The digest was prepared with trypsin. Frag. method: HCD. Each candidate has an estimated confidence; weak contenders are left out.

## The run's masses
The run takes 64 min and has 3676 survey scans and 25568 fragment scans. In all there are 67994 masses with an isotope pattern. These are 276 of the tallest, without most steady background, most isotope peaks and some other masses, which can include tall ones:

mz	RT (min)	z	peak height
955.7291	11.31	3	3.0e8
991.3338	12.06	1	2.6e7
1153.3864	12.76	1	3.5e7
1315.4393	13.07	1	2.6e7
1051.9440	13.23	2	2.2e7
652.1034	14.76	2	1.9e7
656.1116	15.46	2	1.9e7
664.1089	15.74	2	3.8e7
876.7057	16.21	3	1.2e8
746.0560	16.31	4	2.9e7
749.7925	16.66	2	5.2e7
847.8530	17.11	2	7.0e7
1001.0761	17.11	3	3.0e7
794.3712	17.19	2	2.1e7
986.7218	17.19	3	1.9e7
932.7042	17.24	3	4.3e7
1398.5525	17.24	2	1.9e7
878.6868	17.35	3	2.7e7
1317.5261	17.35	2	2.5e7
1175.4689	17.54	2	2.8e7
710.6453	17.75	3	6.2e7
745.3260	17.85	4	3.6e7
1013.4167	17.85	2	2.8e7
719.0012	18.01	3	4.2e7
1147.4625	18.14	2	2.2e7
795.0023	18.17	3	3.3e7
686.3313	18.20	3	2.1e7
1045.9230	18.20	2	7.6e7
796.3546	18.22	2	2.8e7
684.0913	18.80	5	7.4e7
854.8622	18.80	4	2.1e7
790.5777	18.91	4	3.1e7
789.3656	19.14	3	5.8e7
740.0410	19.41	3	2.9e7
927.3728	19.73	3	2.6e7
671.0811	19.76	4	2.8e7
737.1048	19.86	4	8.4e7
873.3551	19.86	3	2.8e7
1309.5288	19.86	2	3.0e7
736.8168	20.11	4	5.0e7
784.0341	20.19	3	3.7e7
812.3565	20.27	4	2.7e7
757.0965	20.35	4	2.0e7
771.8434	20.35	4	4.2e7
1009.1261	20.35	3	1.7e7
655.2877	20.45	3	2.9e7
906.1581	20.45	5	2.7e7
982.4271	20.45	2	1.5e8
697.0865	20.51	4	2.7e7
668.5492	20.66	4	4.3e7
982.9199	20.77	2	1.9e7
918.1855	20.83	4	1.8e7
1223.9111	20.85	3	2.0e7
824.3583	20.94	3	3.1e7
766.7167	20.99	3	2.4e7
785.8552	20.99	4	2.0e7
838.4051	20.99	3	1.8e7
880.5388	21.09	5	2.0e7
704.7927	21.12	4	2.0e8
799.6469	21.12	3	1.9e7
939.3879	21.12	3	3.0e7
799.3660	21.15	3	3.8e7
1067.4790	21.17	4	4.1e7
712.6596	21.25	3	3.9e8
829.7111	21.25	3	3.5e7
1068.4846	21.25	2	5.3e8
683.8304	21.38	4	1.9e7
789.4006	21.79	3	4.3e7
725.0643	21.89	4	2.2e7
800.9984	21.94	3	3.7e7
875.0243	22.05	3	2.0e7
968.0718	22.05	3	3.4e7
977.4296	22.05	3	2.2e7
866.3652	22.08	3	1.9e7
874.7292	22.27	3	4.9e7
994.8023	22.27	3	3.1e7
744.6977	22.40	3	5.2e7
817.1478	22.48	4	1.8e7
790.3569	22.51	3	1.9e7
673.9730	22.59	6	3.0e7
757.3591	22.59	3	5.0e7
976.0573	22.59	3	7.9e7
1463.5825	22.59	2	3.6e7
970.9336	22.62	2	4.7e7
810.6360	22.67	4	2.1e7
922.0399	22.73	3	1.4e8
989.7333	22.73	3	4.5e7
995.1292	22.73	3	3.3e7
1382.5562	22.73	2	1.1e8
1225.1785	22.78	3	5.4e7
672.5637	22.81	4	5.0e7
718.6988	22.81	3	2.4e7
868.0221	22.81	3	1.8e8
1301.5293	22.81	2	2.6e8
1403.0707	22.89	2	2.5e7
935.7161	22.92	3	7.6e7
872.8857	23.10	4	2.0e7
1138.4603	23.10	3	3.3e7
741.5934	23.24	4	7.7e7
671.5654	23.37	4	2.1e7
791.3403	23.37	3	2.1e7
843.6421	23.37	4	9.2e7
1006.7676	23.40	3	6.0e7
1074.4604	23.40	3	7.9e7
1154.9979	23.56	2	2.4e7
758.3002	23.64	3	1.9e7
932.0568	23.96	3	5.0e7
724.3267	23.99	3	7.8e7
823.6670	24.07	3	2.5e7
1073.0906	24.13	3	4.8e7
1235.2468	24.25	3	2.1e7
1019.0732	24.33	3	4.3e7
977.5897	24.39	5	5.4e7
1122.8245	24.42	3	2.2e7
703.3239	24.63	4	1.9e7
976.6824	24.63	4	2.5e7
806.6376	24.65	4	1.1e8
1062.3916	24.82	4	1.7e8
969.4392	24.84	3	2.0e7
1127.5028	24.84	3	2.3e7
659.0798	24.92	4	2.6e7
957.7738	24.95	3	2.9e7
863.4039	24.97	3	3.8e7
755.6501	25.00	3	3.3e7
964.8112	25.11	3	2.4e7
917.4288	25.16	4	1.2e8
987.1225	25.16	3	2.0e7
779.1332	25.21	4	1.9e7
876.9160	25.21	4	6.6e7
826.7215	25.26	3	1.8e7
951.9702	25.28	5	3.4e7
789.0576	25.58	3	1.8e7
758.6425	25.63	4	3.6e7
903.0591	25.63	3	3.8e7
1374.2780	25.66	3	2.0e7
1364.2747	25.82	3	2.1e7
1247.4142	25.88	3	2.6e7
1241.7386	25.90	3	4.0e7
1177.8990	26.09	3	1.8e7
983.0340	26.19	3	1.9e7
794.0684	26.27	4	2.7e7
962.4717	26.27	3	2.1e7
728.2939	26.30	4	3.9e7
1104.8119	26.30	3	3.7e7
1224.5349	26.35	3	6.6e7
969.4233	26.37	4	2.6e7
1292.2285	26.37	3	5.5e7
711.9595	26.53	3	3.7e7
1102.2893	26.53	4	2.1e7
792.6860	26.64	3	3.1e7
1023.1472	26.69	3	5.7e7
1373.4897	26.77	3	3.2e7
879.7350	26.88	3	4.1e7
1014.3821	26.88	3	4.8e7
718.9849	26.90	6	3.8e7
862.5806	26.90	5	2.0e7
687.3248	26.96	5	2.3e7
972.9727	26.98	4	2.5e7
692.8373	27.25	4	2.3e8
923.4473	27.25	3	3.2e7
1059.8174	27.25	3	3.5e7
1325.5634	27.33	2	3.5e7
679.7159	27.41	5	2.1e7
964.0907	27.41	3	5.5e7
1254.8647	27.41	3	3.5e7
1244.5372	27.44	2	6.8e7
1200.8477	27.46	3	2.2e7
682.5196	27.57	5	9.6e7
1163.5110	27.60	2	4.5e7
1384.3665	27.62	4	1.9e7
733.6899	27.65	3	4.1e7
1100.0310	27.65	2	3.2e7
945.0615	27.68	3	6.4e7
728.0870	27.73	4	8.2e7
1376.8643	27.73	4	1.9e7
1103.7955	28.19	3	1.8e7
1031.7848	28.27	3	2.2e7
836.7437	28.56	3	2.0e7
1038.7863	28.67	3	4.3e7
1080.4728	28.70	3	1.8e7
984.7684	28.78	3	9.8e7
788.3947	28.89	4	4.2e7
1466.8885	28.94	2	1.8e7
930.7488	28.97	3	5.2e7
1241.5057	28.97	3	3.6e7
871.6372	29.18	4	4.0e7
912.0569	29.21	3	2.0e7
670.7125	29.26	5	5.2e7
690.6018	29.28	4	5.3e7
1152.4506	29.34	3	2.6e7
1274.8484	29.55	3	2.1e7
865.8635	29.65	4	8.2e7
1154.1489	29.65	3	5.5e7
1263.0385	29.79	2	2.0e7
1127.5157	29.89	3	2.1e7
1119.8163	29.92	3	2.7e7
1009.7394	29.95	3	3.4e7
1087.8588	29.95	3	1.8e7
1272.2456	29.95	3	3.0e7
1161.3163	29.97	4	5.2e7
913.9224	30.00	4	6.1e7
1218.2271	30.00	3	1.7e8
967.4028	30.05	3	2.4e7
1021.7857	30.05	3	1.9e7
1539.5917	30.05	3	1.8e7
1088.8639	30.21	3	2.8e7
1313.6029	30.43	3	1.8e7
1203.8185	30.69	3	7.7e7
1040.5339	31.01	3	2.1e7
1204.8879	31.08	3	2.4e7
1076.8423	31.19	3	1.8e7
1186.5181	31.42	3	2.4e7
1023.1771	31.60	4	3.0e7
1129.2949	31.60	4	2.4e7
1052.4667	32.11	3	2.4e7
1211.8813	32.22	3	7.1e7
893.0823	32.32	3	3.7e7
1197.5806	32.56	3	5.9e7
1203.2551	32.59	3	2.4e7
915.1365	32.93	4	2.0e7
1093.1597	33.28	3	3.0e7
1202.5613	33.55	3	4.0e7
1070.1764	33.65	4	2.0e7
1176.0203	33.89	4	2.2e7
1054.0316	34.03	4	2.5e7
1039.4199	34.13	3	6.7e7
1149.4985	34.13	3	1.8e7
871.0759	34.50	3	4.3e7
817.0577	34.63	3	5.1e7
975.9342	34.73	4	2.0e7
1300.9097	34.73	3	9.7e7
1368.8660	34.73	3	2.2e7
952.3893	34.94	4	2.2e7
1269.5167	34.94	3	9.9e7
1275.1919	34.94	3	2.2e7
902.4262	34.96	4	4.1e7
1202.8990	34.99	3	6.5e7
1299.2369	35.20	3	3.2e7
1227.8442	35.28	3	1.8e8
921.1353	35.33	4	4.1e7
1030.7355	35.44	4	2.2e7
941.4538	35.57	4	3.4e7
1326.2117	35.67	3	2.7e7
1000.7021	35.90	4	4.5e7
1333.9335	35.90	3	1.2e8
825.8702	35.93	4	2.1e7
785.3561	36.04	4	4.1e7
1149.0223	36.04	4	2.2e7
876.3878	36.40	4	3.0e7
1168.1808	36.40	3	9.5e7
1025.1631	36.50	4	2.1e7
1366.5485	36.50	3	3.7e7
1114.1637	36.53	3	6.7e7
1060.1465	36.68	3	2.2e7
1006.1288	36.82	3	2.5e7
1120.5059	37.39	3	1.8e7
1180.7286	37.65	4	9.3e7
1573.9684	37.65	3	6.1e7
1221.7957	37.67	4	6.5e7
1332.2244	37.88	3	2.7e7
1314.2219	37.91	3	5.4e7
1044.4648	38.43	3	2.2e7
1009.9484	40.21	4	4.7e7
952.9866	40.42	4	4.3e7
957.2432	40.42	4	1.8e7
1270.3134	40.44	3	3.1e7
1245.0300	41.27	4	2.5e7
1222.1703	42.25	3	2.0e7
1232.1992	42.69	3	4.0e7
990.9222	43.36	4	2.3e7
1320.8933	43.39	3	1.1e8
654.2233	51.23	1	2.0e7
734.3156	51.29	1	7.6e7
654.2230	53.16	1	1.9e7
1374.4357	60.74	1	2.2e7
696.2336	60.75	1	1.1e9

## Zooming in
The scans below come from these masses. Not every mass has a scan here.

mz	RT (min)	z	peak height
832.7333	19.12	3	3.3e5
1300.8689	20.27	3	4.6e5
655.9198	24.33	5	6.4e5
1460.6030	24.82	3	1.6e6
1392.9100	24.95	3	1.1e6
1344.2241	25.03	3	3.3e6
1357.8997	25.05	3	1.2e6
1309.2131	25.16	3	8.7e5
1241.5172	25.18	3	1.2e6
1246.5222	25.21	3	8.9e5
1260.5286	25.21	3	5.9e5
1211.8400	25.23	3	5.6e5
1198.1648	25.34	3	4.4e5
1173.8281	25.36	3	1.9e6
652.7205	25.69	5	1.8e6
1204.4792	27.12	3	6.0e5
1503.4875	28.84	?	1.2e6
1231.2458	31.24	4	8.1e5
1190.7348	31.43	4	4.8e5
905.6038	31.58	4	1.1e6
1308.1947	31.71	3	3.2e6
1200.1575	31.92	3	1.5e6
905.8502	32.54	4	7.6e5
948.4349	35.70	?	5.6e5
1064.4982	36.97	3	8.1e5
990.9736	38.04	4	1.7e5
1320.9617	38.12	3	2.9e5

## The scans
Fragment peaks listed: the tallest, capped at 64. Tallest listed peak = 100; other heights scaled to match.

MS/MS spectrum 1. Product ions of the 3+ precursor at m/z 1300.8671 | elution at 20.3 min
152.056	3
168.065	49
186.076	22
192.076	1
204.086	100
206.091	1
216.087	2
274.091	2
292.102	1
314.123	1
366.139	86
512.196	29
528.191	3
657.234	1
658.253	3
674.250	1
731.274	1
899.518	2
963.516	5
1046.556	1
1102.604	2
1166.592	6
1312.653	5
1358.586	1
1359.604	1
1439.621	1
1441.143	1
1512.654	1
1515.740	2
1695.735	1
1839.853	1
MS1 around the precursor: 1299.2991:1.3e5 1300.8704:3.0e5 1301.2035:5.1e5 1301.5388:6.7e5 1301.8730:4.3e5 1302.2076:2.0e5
Peptide matches: none found

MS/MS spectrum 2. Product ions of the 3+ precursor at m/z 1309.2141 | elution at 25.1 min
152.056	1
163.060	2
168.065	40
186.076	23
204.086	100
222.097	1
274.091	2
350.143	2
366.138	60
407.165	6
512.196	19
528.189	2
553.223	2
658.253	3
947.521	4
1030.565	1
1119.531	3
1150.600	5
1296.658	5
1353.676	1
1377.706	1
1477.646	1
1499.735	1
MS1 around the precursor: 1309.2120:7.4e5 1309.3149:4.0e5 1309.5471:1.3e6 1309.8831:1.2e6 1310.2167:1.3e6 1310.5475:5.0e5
Peptide matches: none found

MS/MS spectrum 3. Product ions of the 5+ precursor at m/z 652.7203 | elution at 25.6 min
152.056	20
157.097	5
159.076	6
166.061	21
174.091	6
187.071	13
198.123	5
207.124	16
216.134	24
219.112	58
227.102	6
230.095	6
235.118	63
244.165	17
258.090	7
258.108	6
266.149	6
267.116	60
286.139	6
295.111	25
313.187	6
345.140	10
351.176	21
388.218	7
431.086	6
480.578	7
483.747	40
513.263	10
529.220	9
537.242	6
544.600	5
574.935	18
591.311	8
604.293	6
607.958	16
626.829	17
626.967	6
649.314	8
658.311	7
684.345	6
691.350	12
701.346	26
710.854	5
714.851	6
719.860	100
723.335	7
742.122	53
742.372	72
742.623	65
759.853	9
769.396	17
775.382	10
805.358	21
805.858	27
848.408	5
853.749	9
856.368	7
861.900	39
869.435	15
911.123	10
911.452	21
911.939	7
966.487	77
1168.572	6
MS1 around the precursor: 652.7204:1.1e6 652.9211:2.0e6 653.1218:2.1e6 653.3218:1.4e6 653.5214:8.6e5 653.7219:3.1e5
Peptide matches:
1. YMPHPETPSKPSPC(cam)LVGEASKPPAPSEGSPK (confident)
Interpreted peaks: 157.10 is y3-H2O++, 159.08 is AS internal, 187.07 is GE internal, 198.12 is SK-H2O internal, 207.12 is PH-CO internal, 216.13 is SK internal, 227.10 is PE internal, 230.10 is PC(cam)-CO internal, 235.12 is PH internal, 244.17 is y2, 258.09 is PC(cam) internal, 258.11 is GEA internal, 266.15 is PPA internal, 267.12 is a2, 286.14 is TPS internal, 295.11 is b2, 313.19 is y3-H2O, 345.14 is GEAS internal, 351.18 is y7++, 388.22 is y4, 483.75 is y10++, 513.26 is y16+++, 529.22 is b4, 537.24 is b14+++, 574.94 is b15+++, 591.31 is y12++, 604.29 is y6, 607.96 is b16+++, 626.83 is y13++, 626.97 is b17+++, 649.31 is precursor-NH3^5, 691.35 is y14++, 701.35 is y7, 710.85 is y15-H2O++, 719.86 is y15++, 769.40 is y16++, 805.36 is b14++, 805.86 is b14++ iso1, 853.75 is b24+++, 856.37 is b7, 861.90 is b15++, 869.44 is y9, 911.12 is y27+++, 911.45 is y27+++ iso1, 966.49 is y10

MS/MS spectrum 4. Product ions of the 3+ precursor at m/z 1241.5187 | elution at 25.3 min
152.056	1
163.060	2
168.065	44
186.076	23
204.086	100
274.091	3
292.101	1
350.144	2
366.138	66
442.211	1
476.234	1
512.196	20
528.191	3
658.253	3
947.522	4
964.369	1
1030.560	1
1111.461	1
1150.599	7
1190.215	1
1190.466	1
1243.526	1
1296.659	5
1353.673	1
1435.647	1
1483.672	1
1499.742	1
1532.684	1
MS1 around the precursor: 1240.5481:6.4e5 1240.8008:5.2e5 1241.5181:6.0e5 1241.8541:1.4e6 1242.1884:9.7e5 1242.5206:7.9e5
Peptide matches: unknown

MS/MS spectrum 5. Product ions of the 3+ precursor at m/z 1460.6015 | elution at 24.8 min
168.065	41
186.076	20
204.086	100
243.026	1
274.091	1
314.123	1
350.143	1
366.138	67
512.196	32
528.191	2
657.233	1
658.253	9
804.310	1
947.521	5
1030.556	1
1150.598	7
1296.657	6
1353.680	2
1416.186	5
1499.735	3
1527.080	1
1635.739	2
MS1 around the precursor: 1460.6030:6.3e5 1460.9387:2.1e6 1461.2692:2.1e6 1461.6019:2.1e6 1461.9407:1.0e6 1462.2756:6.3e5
Peptide matches: unassigned

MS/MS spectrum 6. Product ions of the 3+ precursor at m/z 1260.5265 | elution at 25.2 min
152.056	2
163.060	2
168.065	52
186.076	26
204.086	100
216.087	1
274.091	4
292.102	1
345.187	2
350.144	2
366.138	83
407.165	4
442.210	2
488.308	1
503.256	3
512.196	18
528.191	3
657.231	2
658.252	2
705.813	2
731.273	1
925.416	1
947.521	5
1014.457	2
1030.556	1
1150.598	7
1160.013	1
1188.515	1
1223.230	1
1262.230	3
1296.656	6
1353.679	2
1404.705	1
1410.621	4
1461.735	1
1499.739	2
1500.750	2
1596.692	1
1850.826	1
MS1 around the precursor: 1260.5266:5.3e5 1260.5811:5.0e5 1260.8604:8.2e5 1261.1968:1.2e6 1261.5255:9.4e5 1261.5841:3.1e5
Peptide matches: no peptide assigned

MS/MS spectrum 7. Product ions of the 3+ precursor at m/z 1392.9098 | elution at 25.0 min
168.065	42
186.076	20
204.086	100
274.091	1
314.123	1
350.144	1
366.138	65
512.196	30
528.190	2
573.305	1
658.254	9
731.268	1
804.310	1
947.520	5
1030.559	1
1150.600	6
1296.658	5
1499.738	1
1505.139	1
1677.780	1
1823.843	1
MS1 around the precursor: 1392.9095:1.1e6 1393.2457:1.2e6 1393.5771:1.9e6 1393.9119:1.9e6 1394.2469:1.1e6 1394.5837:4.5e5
Peptide matches: unassigned

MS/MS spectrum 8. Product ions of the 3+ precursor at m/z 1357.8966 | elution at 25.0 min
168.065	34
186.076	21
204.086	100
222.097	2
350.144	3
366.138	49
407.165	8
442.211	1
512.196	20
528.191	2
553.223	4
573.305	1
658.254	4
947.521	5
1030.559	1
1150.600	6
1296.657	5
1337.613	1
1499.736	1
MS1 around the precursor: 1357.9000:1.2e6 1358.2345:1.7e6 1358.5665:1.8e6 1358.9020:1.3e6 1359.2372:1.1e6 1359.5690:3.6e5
Peptide matches: no confident match

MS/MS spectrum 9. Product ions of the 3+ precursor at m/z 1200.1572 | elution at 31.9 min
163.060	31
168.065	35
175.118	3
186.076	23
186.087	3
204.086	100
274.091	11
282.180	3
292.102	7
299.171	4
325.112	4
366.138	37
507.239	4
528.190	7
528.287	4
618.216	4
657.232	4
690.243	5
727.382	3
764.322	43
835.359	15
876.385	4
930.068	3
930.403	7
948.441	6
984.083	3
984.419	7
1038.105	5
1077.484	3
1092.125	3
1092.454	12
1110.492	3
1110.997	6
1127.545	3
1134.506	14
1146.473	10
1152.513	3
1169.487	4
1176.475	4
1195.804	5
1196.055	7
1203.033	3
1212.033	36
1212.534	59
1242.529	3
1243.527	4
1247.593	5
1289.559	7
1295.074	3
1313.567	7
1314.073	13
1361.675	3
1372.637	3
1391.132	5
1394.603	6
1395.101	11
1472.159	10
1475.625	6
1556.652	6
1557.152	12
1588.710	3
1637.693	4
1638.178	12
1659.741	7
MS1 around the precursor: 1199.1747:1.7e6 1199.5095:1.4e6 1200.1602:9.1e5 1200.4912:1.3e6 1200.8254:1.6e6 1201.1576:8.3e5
Peptide matches:
1. GDHNDSYALLGELAPC(cam)GSTDK, glycosylated (about 1378 Da of glycan, composition uncertain) (probable)
Interpreted peaks: 168.07 is HexNAc-2H2O, 186.08 is HexNAc-H2O, 204.09 is HexNAc, 282.18 is LAP internal, 292.10 is b3-H2O, 366.14 is HexHexNAc, 507.24 is y5, 528.19 is Hex2HexNAc, 618.22 is PC(cam)GSTD internal, 764.32 is y7, 835.36 is y8, 930.07 is Y3+++, 930.40 is Y3+++ iso1, 948.44 is y9, 984.08 is Y4+++, 984.42 is Y4+++ iso1, 1038.11 is Y5+++, 1077.48 is y10, 1110.49 is Y0++, 1111.00 is Y0++ iso1, 1134.51 is y11, 1212.03 is Y1++, 1212.53 is Y1++ iso1, 1247.59 is y12, 1313.57 is Y2++, 1314.07 is Y2++ iso1, 1394.60 is Y3++, 1395.10 is Y3++ iso1, 1475.63 is Y4++, 1556.65 is Y5++, 1557.15 is Y5++ iso1

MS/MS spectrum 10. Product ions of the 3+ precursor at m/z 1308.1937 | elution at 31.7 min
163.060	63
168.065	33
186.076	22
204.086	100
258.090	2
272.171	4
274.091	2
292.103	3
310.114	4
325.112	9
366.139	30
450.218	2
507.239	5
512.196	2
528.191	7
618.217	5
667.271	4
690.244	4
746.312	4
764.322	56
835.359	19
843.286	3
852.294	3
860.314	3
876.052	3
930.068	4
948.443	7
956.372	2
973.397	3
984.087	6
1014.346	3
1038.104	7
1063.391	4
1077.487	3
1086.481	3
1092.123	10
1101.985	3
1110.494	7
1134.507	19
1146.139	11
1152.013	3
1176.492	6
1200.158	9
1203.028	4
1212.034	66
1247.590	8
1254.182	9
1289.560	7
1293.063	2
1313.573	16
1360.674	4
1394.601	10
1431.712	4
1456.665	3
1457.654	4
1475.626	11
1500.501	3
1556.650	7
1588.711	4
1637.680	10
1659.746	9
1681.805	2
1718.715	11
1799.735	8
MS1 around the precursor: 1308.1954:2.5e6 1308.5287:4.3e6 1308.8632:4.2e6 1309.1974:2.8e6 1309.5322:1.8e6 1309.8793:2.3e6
Peptide matches:
1. GDHNDSYALLGELAPC(cam)GSTDK carrying about 1703 Da of N-glycan of unsettled composition (probable)
Interpreted peaks: 168.07 is HexNAc-2H2O, 186.08 is HexNAc-H2O, 204.09 is HexNAc, 258.09 is PC(cam) internal, 292.10 is b3-H2O, 310.11 is b3, 366.14 is HexHexNAc, 450.22 is y4, 507.24 is y5, 528.19 is Hex2HexNAc, 618.22 is PC(cam)GSTD internal, 667.27 is y6, 746.31 is y7-H2O, 764.32 is y7, 835.36 is y8, 843.29 is b8-NH3, 860.31 is b8, 876.05 is Y2+++, 930.07 is Y3+++, 948.44 is y9, 956.37 is b9-NH3, 973.40 is b9, 984.09 is Y4+++, 1038.10 is Y5+++, 1077.49 is y10, 1086.48 is b10, 1110.49 is Y0++, 1134.51 is y11, 1212.03 is Y1++, 1247.59 is y12, 1313.57 is Y2++, 1360.67 is y13, 1394.60 is Y3++, 1431.71 is y14, 1456.67 is b14, 1475.63 is Y4++, 1556.65 is Y5++, 1681.81 is y16

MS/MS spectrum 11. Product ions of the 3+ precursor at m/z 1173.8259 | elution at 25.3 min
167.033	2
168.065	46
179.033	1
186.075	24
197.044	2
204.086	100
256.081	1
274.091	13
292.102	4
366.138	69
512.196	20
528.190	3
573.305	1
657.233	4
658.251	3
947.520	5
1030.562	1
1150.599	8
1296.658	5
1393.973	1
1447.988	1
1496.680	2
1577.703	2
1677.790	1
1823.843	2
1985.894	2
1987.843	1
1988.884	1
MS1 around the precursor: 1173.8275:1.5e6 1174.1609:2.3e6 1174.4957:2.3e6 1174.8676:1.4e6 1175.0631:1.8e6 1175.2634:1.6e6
Peptide matches: none found

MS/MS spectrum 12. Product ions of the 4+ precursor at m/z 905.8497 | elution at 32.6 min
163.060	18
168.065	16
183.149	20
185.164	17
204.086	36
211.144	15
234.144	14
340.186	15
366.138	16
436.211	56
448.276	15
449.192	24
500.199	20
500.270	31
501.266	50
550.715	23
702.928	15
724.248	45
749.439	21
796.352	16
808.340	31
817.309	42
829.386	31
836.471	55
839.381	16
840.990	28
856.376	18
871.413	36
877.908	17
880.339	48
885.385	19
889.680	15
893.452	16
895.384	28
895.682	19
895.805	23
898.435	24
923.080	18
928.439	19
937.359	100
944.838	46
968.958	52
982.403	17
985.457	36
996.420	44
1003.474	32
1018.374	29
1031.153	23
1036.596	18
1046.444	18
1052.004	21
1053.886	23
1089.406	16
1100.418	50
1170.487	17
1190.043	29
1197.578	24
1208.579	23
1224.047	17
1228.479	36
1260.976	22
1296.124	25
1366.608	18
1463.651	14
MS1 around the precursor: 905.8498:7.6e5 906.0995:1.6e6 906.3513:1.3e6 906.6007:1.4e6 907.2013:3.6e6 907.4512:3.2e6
Peptide matches:
1. C(cam)DC(cam)N(deam)GHSETC(cam)HFDPAVFAASQGAYGGVC(cam)DNC(cam)R (likely)
Interpreted peaks: 449.19 is y3, 550.72 is y9++, 702.93 is b18+++, 724.25 is y5, 817.31 is b22+++, 840.99 is b23+++, 880.34 is y7, 937.36 is y8, 944.84 is b16++, 1018.37 is b17++, 1053.89 is b18++, 1089.41 is b19++, 1100.42 is y9, 1228.48 is y11, 1260.98 is b23++

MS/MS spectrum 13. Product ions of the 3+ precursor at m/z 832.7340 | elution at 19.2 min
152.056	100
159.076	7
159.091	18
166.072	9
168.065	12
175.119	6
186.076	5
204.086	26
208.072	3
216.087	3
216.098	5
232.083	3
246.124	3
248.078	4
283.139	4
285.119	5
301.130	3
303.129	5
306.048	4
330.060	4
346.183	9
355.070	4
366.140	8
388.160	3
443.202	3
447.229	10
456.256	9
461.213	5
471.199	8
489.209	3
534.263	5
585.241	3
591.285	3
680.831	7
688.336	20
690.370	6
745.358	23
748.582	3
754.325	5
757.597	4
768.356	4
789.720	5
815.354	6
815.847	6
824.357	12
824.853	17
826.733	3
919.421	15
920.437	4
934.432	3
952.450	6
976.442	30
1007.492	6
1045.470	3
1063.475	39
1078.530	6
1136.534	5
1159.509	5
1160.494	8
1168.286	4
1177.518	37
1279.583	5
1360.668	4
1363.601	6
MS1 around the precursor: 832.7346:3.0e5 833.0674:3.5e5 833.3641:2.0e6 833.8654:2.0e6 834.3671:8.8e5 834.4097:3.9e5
Peptide matches:
1. EPRPNSSPSPSPGQASETPHPRPS (probable)
Interpreted peaks: 456.26 is y4, 680.83 is y13++, 690.37 is y6, 745.36 is b15++, 789.72 is y23+++, 826.73 is precursor-H2O+++, 934.43 is b9-H2O, 952.45 is b9, 1007.49 is y9, 1078.53 is y10, 1136.53 is b11, 1360.67 is y13

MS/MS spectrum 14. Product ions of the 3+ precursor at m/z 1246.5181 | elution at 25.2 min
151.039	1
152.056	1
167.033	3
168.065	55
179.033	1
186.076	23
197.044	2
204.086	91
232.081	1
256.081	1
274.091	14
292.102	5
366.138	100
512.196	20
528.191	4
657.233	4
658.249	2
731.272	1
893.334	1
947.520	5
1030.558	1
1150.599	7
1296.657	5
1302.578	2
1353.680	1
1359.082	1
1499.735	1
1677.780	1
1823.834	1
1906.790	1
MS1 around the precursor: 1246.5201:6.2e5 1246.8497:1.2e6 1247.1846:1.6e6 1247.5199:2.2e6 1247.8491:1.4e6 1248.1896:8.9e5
Peptide matches: unidentified

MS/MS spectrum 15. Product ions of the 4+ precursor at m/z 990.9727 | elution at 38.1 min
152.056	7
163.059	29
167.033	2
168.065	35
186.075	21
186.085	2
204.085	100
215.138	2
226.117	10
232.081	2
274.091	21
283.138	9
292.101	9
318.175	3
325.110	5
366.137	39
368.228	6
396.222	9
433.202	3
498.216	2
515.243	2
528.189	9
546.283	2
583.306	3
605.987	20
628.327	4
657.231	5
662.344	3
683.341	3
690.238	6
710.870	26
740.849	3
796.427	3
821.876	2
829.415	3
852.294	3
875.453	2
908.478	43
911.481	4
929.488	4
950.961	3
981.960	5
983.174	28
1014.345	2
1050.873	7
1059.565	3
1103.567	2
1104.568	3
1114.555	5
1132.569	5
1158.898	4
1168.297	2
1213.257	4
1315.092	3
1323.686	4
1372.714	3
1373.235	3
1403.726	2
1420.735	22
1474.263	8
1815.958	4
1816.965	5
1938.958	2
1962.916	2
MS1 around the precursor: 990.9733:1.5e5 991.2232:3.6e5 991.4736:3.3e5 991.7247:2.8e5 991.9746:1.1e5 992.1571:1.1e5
Peptide matches:
1. IADTNITSIPQGLPPSLTELHLDGNK, glycosylated (about 1216 Da of glycan, composition uncertain) (probable)
Interpreted peaks: 168.07 is HexNAc-2H2O, 186.08 is HexNAc-H2O, 186.09 is QG internal, 204.09 is HexNAc, 215.14 is IT internal, 226.12 is PQ internal, 283.14 is PQG internal, 318.18 is y3, 366.14 is HexHexNAc, 396.22 is IPQG internal, 433.20 is y4, 498.22 is b5-NH3, 515.24 is b5, 528.19 is Hex2HexNAc, 546.28 is y5, 605.99 is y17+++, 628.33 is b6, 662.34 is y12++, 683.34 is y6, 710.87 is y13++, 796.43 is y7, 908.48 is y17++, 911.48 is b9-H2O, 929.49 is b9, 983.17 is Y1+++, 1050.87 is Y2+++, 1158.90 is Y4+++, 1323.69 is y12, 1372.71 is Y0++, 1420.74 is y13, 1474.26 is Y1++, 1815.96 is y17, 1816.97 is y17 iso1

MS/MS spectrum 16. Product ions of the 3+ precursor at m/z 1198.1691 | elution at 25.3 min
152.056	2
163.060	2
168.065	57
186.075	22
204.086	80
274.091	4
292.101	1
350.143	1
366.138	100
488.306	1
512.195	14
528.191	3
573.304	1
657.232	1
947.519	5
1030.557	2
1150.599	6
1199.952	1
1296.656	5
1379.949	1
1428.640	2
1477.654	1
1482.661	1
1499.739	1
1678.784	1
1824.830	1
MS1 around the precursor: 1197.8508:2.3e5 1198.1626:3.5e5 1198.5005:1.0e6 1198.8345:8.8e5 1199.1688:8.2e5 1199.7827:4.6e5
Peptide matches:
1. NMTLLVEK with an N-glycan of about 2645 Da, composition not settled (probable)
Interpreted peaks: 168.07 is HexNAc-2H2O, 186.08 is HexNAc-H2O, 204.09 is HexNAc, 366.14 is HexHexNAc, 488.31 is y4, 512.20 is HexHexNAcFuc, 528.19 is Hex2HexNAc, 573.30 is b5, 947.52 is Y0, 1150.60 is Y1, 1296.66 is Y1+Fuc, 1499.74 is Y2+Fuc

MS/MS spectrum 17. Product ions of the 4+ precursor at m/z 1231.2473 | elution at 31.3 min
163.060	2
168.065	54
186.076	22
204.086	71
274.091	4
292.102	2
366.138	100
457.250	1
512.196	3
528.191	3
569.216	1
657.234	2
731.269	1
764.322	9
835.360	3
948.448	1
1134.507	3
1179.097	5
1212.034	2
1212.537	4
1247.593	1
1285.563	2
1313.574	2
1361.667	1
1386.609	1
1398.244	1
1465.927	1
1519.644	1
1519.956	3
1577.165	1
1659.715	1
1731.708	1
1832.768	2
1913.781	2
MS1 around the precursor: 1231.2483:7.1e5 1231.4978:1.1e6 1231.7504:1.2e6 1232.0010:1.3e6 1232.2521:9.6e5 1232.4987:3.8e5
Peptide matches:
1. GDHNDSYALLGELAPC(cam)GSTDK with an N-glycan of about 2702 Da, composition not settled (probable)
Interpreted peaks: 168.07 is HexNAc-2H2O, 186.08 is HexNAc-H2O, 204.09 is HexNAc, 292.10 is b3-H2O, 366.14 is HexHexNAc, 512.20 is HexHexNAcFuc, 528.19 is Hex2HexNAc, 764.32 is y7, 835.36 is y8, 948.45 is y9, 1134.51 is y11, 1212.03 is Y1++, 1212.54 is Y1++ iso1, 1247.59 is y12, 1313.57 is Y2++, 1386.61 is Y2+Fuc++

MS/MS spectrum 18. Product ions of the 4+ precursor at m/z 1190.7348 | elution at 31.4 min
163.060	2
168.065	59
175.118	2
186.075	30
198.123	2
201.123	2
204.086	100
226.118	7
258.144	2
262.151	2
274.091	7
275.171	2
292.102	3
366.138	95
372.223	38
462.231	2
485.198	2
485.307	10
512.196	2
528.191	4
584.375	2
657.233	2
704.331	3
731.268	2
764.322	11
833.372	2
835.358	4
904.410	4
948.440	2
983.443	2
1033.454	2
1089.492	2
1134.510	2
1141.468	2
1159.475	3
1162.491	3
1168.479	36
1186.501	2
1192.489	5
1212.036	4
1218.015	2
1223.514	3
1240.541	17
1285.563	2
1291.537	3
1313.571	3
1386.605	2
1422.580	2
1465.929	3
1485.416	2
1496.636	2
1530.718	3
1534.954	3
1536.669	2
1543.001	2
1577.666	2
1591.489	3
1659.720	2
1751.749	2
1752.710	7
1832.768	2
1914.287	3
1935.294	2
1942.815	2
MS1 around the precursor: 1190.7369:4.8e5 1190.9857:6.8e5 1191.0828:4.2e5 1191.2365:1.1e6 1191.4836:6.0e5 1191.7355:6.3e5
Peptide matches:
1. GDHNDSYALLGELAPC(cam)GSTDK carrying about 2540 Da of N-glycan of unsettled composition (probable)
Interpreted peaks: 168.07 is HexNAc-2H2O, 186.08 is HexNAc-H2O, 204.09 is HexNAc, 292.10 is b3-H2O, 366.14 is HexHexNAc, 512.20 is HexHexNAcFuc, 528.19 is Hex2HexNAc, 764.32 is y7, 835.36 is y8, 948.44 is y9, 1134.51 is y11, 1212.04 is Y1++, 1313.57 is Y2++, 1386.61 is Y2+Fuc++, 1536.67 is b15-NH3

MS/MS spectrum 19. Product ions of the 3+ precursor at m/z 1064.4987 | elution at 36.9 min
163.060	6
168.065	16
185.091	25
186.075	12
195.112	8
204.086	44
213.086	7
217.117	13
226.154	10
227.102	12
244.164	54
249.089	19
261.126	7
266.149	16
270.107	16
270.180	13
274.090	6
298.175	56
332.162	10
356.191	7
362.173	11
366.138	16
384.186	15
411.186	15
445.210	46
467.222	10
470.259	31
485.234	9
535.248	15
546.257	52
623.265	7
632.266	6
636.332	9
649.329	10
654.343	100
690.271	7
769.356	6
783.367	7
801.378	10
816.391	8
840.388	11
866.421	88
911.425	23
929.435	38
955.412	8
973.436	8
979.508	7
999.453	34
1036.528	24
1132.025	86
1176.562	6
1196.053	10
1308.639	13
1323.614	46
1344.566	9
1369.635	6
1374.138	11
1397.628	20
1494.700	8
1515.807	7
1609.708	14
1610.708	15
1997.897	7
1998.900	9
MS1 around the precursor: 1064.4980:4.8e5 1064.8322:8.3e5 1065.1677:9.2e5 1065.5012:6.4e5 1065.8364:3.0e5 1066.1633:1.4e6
Peptide matches:
1. (ac)-AALM(ox)TPGTGAPPAPGDFSGEGSQGLPDPSPEPK (probable)
Interpreted peaks: 185.09 is b2, 195.11 is PP internal, 213.09 is PD internal, 226.15 is y2-H2O, 227.10 is PE internal, 244.16 is y2, 249.09 is M(ox)T internal, 261.13 is LM(ox) internal, 266.15 is APP internal, 270.11 is PGD internal, 270.18 is a3, 298.18 is b3, 332.16 is ALM(ox) internal, 362.17 is LM(ox)T internal, 384.19 is PGTGA internal, 411.19 is PSPE internal, 445.21 is b4, 470.26 is y4, 535.25 is PPAPGD internal, 546.26 is b5, 623.27 is PDPSPE internal, 636.33 is y6-H2O, 654.34 is y6, 783.37 is b8-H2O, 801.38 is b8, 840.39 is b9-H2O, 866.42 is y8, 911.43 is b10-H2O, 929.44 is b10, 979.51 is y9, 999.45 is y20++, 1036.53 is y10, 1132.03 is y23++, 1176.56 is b13-H2O, 1196.05 is y25++, 1308.64 is y13, 1323.61 is y28++, 1374.14 is y29++, 1494.70 is y15, 1997.90 is y20, 1998.90 is y20 iso1

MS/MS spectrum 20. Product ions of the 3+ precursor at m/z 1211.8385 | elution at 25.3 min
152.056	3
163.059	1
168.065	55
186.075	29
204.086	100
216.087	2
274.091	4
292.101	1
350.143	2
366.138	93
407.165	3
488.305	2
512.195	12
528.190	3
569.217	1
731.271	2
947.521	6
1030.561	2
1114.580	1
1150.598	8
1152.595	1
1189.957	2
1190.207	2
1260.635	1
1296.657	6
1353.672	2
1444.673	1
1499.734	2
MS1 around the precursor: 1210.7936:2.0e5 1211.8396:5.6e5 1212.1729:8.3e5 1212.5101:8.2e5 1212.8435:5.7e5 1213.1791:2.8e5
Peptide matches: unassigned

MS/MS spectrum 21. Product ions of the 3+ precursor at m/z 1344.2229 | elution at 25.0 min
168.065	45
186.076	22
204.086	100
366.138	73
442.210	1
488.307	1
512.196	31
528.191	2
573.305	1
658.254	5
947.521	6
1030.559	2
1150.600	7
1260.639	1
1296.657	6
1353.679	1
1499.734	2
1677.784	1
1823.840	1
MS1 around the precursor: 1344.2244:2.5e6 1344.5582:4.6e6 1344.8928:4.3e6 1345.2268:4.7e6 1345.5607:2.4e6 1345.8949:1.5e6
Peptide matches:
1. NMTLLVEK carrying about 3082 Da of N-glycan of unsettled composition, taking the precursor as the M+1 isotope peak (probable)
Interpreted peaks: 168.07 is HexNAc-2H2O, 186.08 is HexNAc-H2O, 204.09 is HexNAc, 366.14 is HexHexNAc, 442.21 is b4-H2O, 488.31 is y4, 512.20 is HexHexNAcFuc, 528.19 is Hex2HexNAc, 573.31 is b5, 947.52 is Y0, 1150.60 is Y1, 1296.66 is Y1+Fuc, 1353.68 is Y2, 1499.73 is Y2+Fuc, 1677.78 is Y4

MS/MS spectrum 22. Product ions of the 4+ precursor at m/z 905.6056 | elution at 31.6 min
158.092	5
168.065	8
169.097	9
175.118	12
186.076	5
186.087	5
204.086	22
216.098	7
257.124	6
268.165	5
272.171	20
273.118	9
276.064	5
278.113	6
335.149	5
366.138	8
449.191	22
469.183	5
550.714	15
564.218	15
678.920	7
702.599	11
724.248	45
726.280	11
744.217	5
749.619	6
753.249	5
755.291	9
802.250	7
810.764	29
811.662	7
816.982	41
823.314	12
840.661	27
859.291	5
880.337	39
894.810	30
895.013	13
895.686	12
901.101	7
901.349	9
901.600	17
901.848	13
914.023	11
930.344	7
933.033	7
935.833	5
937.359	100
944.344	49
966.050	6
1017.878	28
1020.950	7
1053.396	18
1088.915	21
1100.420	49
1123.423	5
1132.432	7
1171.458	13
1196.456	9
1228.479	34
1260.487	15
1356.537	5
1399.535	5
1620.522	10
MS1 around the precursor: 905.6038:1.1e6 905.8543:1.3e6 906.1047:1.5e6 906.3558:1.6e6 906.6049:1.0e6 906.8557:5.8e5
Peptide matches:
1. C(cam)DC(cam)NGHSETC(cam)HFDPAVFAASQGAYGGVC(cam)DNC(cam)R (confident)
Interpreted peaks: 158.09 is y1-NH3, 169.10 is PA internal, 175.12 is y1, 186.09 is QG internal, 216.10 is SQ internal, 257.12 is QGA internal, 268.17 is PAV internal, 273.12 is SQG internal, 276.06 is b2, 278.11 is YGG internal, 335.15 is y2, 449.19 is y3, 469.18 is y8++, 550.71 is y9++, 564.22 is y4, 678.92 is b17+++, 702.60 is b18+++, 724.25 is y5, 726.28 is b19+++, 744.22 is b6, 753.25 is b12++, 755.29 is b20+++, 802.25 is b13-NH3++, 810.76 is b13++, 816.98 is b22+++, 823.31 is y6, 840.66 is b23+++, 859.29 is b14++, 880.34 is y7, 894.81 is b15++, 895.01 is b24+++, 901.10 is precursor-H2O++++, 901.35 is precursor-NH3++++, 901.60 is precursor-NH3++++ iso1, 901.85 is precursor-NH3++++ iso2, 914.02 is b25+++, 933.03 is b26+++, 935.83 is b16-NH3++, 937.36 is y8, 944.34 is b16++, 966.05 is b27+++, 1017.88 is b17++, 1053.40 is b18++, 1088.92 is b19++, 1100.42 is y9, 1123.42 is b20-H2O++, 1132.43 is b20++, 1171.46 is y10, 1196.46 is b21++, 1228.48 is y11, 1260.49 is b23++, 1356.54 is y12, 1620.52 is b13

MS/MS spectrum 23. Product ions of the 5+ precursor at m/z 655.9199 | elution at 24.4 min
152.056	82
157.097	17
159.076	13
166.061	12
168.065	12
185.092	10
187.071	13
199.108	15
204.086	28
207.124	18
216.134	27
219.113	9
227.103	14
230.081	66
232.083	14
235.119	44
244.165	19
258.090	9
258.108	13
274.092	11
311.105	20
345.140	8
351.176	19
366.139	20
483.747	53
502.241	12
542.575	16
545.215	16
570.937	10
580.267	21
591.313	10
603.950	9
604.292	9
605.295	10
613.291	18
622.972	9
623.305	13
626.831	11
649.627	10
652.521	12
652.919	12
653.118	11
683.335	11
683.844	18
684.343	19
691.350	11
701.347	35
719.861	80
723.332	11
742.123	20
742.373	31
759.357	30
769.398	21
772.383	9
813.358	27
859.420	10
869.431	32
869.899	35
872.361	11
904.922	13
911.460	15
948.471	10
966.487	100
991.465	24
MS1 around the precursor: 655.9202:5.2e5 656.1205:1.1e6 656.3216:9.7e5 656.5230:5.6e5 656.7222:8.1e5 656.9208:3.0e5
Against scan 3, this peptide measures about 16.00 Da heavier. Recurring here: that scan's y9, y10, y10++, y12++, y13++, y14++, y15++ and y16++. Moved by the same mass, divided by the ion's charge: scan 3's b2 to 311.11, b4 to 545.22, b7 to 872.36, b14++ to 813.36, b14+++ to 542.58.
Peptide matches:
1. YM(ox)PHPETPSKPSPC(cam)LVGEASKPPAPSEGSPK (probable)
2. YMP(ox)HPETPSKPSPC(cam)LVGEASKPPAPSEGSPK (unlikely)
Interpreted peaks under the best match: 157.10 is y3-H2O++, 159.08 is AS internal, 185.09 is PS internal, 187.07 is GE internal, 199.11 is TP internal, 207.12 is PH-CO internal, 216.13 is SK internal, 227.10 is PE internal, 235.12 is PH internal, 244.17 is y2, 258.09 is PC(cam) internal, 258.11 is GEA internal, 311.11 is b2, 345.14 is GEAS internal, 351.18 is y7++, 483.75 is y10++, 542.58 is b14+++, 545.22 is b4, 580.27 is b15+++, 591.31 is y12++, 604.29 is y6, 613.29 is b16+++, 623.31 is y30^5, 626.83 is y13++, 652.52 is precursor-NH3^5, 683.34 is y7-H2O, 691.35 is y14++, 701.35 is y7, 719.86 is y15++, 769.40 is y16++, 772.38 is y8, 813.36 is b14++, 869.43 is y9, 869.90 is b15++, 872.36 is b7, 948.47 is y10-H2O, 966.49 is y10

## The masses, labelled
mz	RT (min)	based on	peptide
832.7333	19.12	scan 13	EPRPNSSPSPSPGQASETPHPRPS
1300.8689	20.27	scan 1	not assigned
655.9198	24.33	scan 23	YM(ox)PHPETPSKPSPC(cam)LVGEASKPPAPSEGSPK (site uncertain)
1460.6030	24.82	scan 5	not assigned
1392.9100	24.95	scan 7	not assigned
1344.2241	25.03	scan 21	NMTLLVEK, glycosylated (about 3082 Da of glycan, composition uncertain), taking the precursor as the M+1 isotope peak
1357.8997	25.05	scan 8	not assigned
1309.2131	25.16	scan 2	not assigned
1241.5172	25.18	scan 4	not assigned
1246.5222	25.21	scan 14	not assigned
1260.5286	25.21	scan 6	not assigned
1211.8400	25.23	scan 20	not assigned
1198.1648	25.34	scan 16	NMTLLVEK plus an N-glycan near 2645 Da; its composition is open
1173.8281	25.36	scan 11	not assigned
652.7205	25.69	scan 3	YMPHPETPSKPSPC(cam)LVGEASKPPAPSEGSPK
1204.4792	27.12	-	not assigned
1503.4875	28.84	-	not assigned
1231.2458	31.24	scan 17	GDHNDSYALLGELAPC(cam)GSTDK with an N-glycan of about 2702 Da, composition not settled
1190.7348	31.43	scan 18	GDHNDSYALLGELAPC(cam)GSTDK, glycosylated (about 2540 Da of glycan, composition uncertain)
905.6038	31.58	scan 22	C(cam)DC(cam)NGHSETC(cam)HFDPAVFAASQGAYGGVC(cam)DNC(cam)R
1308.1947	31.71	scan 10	GDHNDSYALLGELAPC(cam)GSTDK with an N-glycan of about 1703 Da, composition not settled
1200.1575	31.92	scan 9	GDHNDSYALLGELAPC(cam)GSTDK plus an N-glycan near 1378 Da; its composition is open
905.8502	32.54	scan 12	C(cam)DC(cam)N(deam)GHSETC(cam)HFDPAVFAASQGAYGGVC(cam)DNC(cam)R (uncertain)
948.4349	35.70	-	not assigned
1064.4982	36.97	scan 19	(ac)-AALM(ox)TPGTGAPPAPGDFSGEGSQGLPDPSPEPK
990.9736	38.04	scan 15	IADTNITSIPQGLPPSLTELHLDGNK, glycosylated (about 1216 Da of glycan, composition uncertain)
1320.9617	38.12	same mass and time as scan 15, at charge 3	IADTNITSIPQGLPPSLTELHLDGNK carrying about 1216 Da of N-glycan of unsettled composition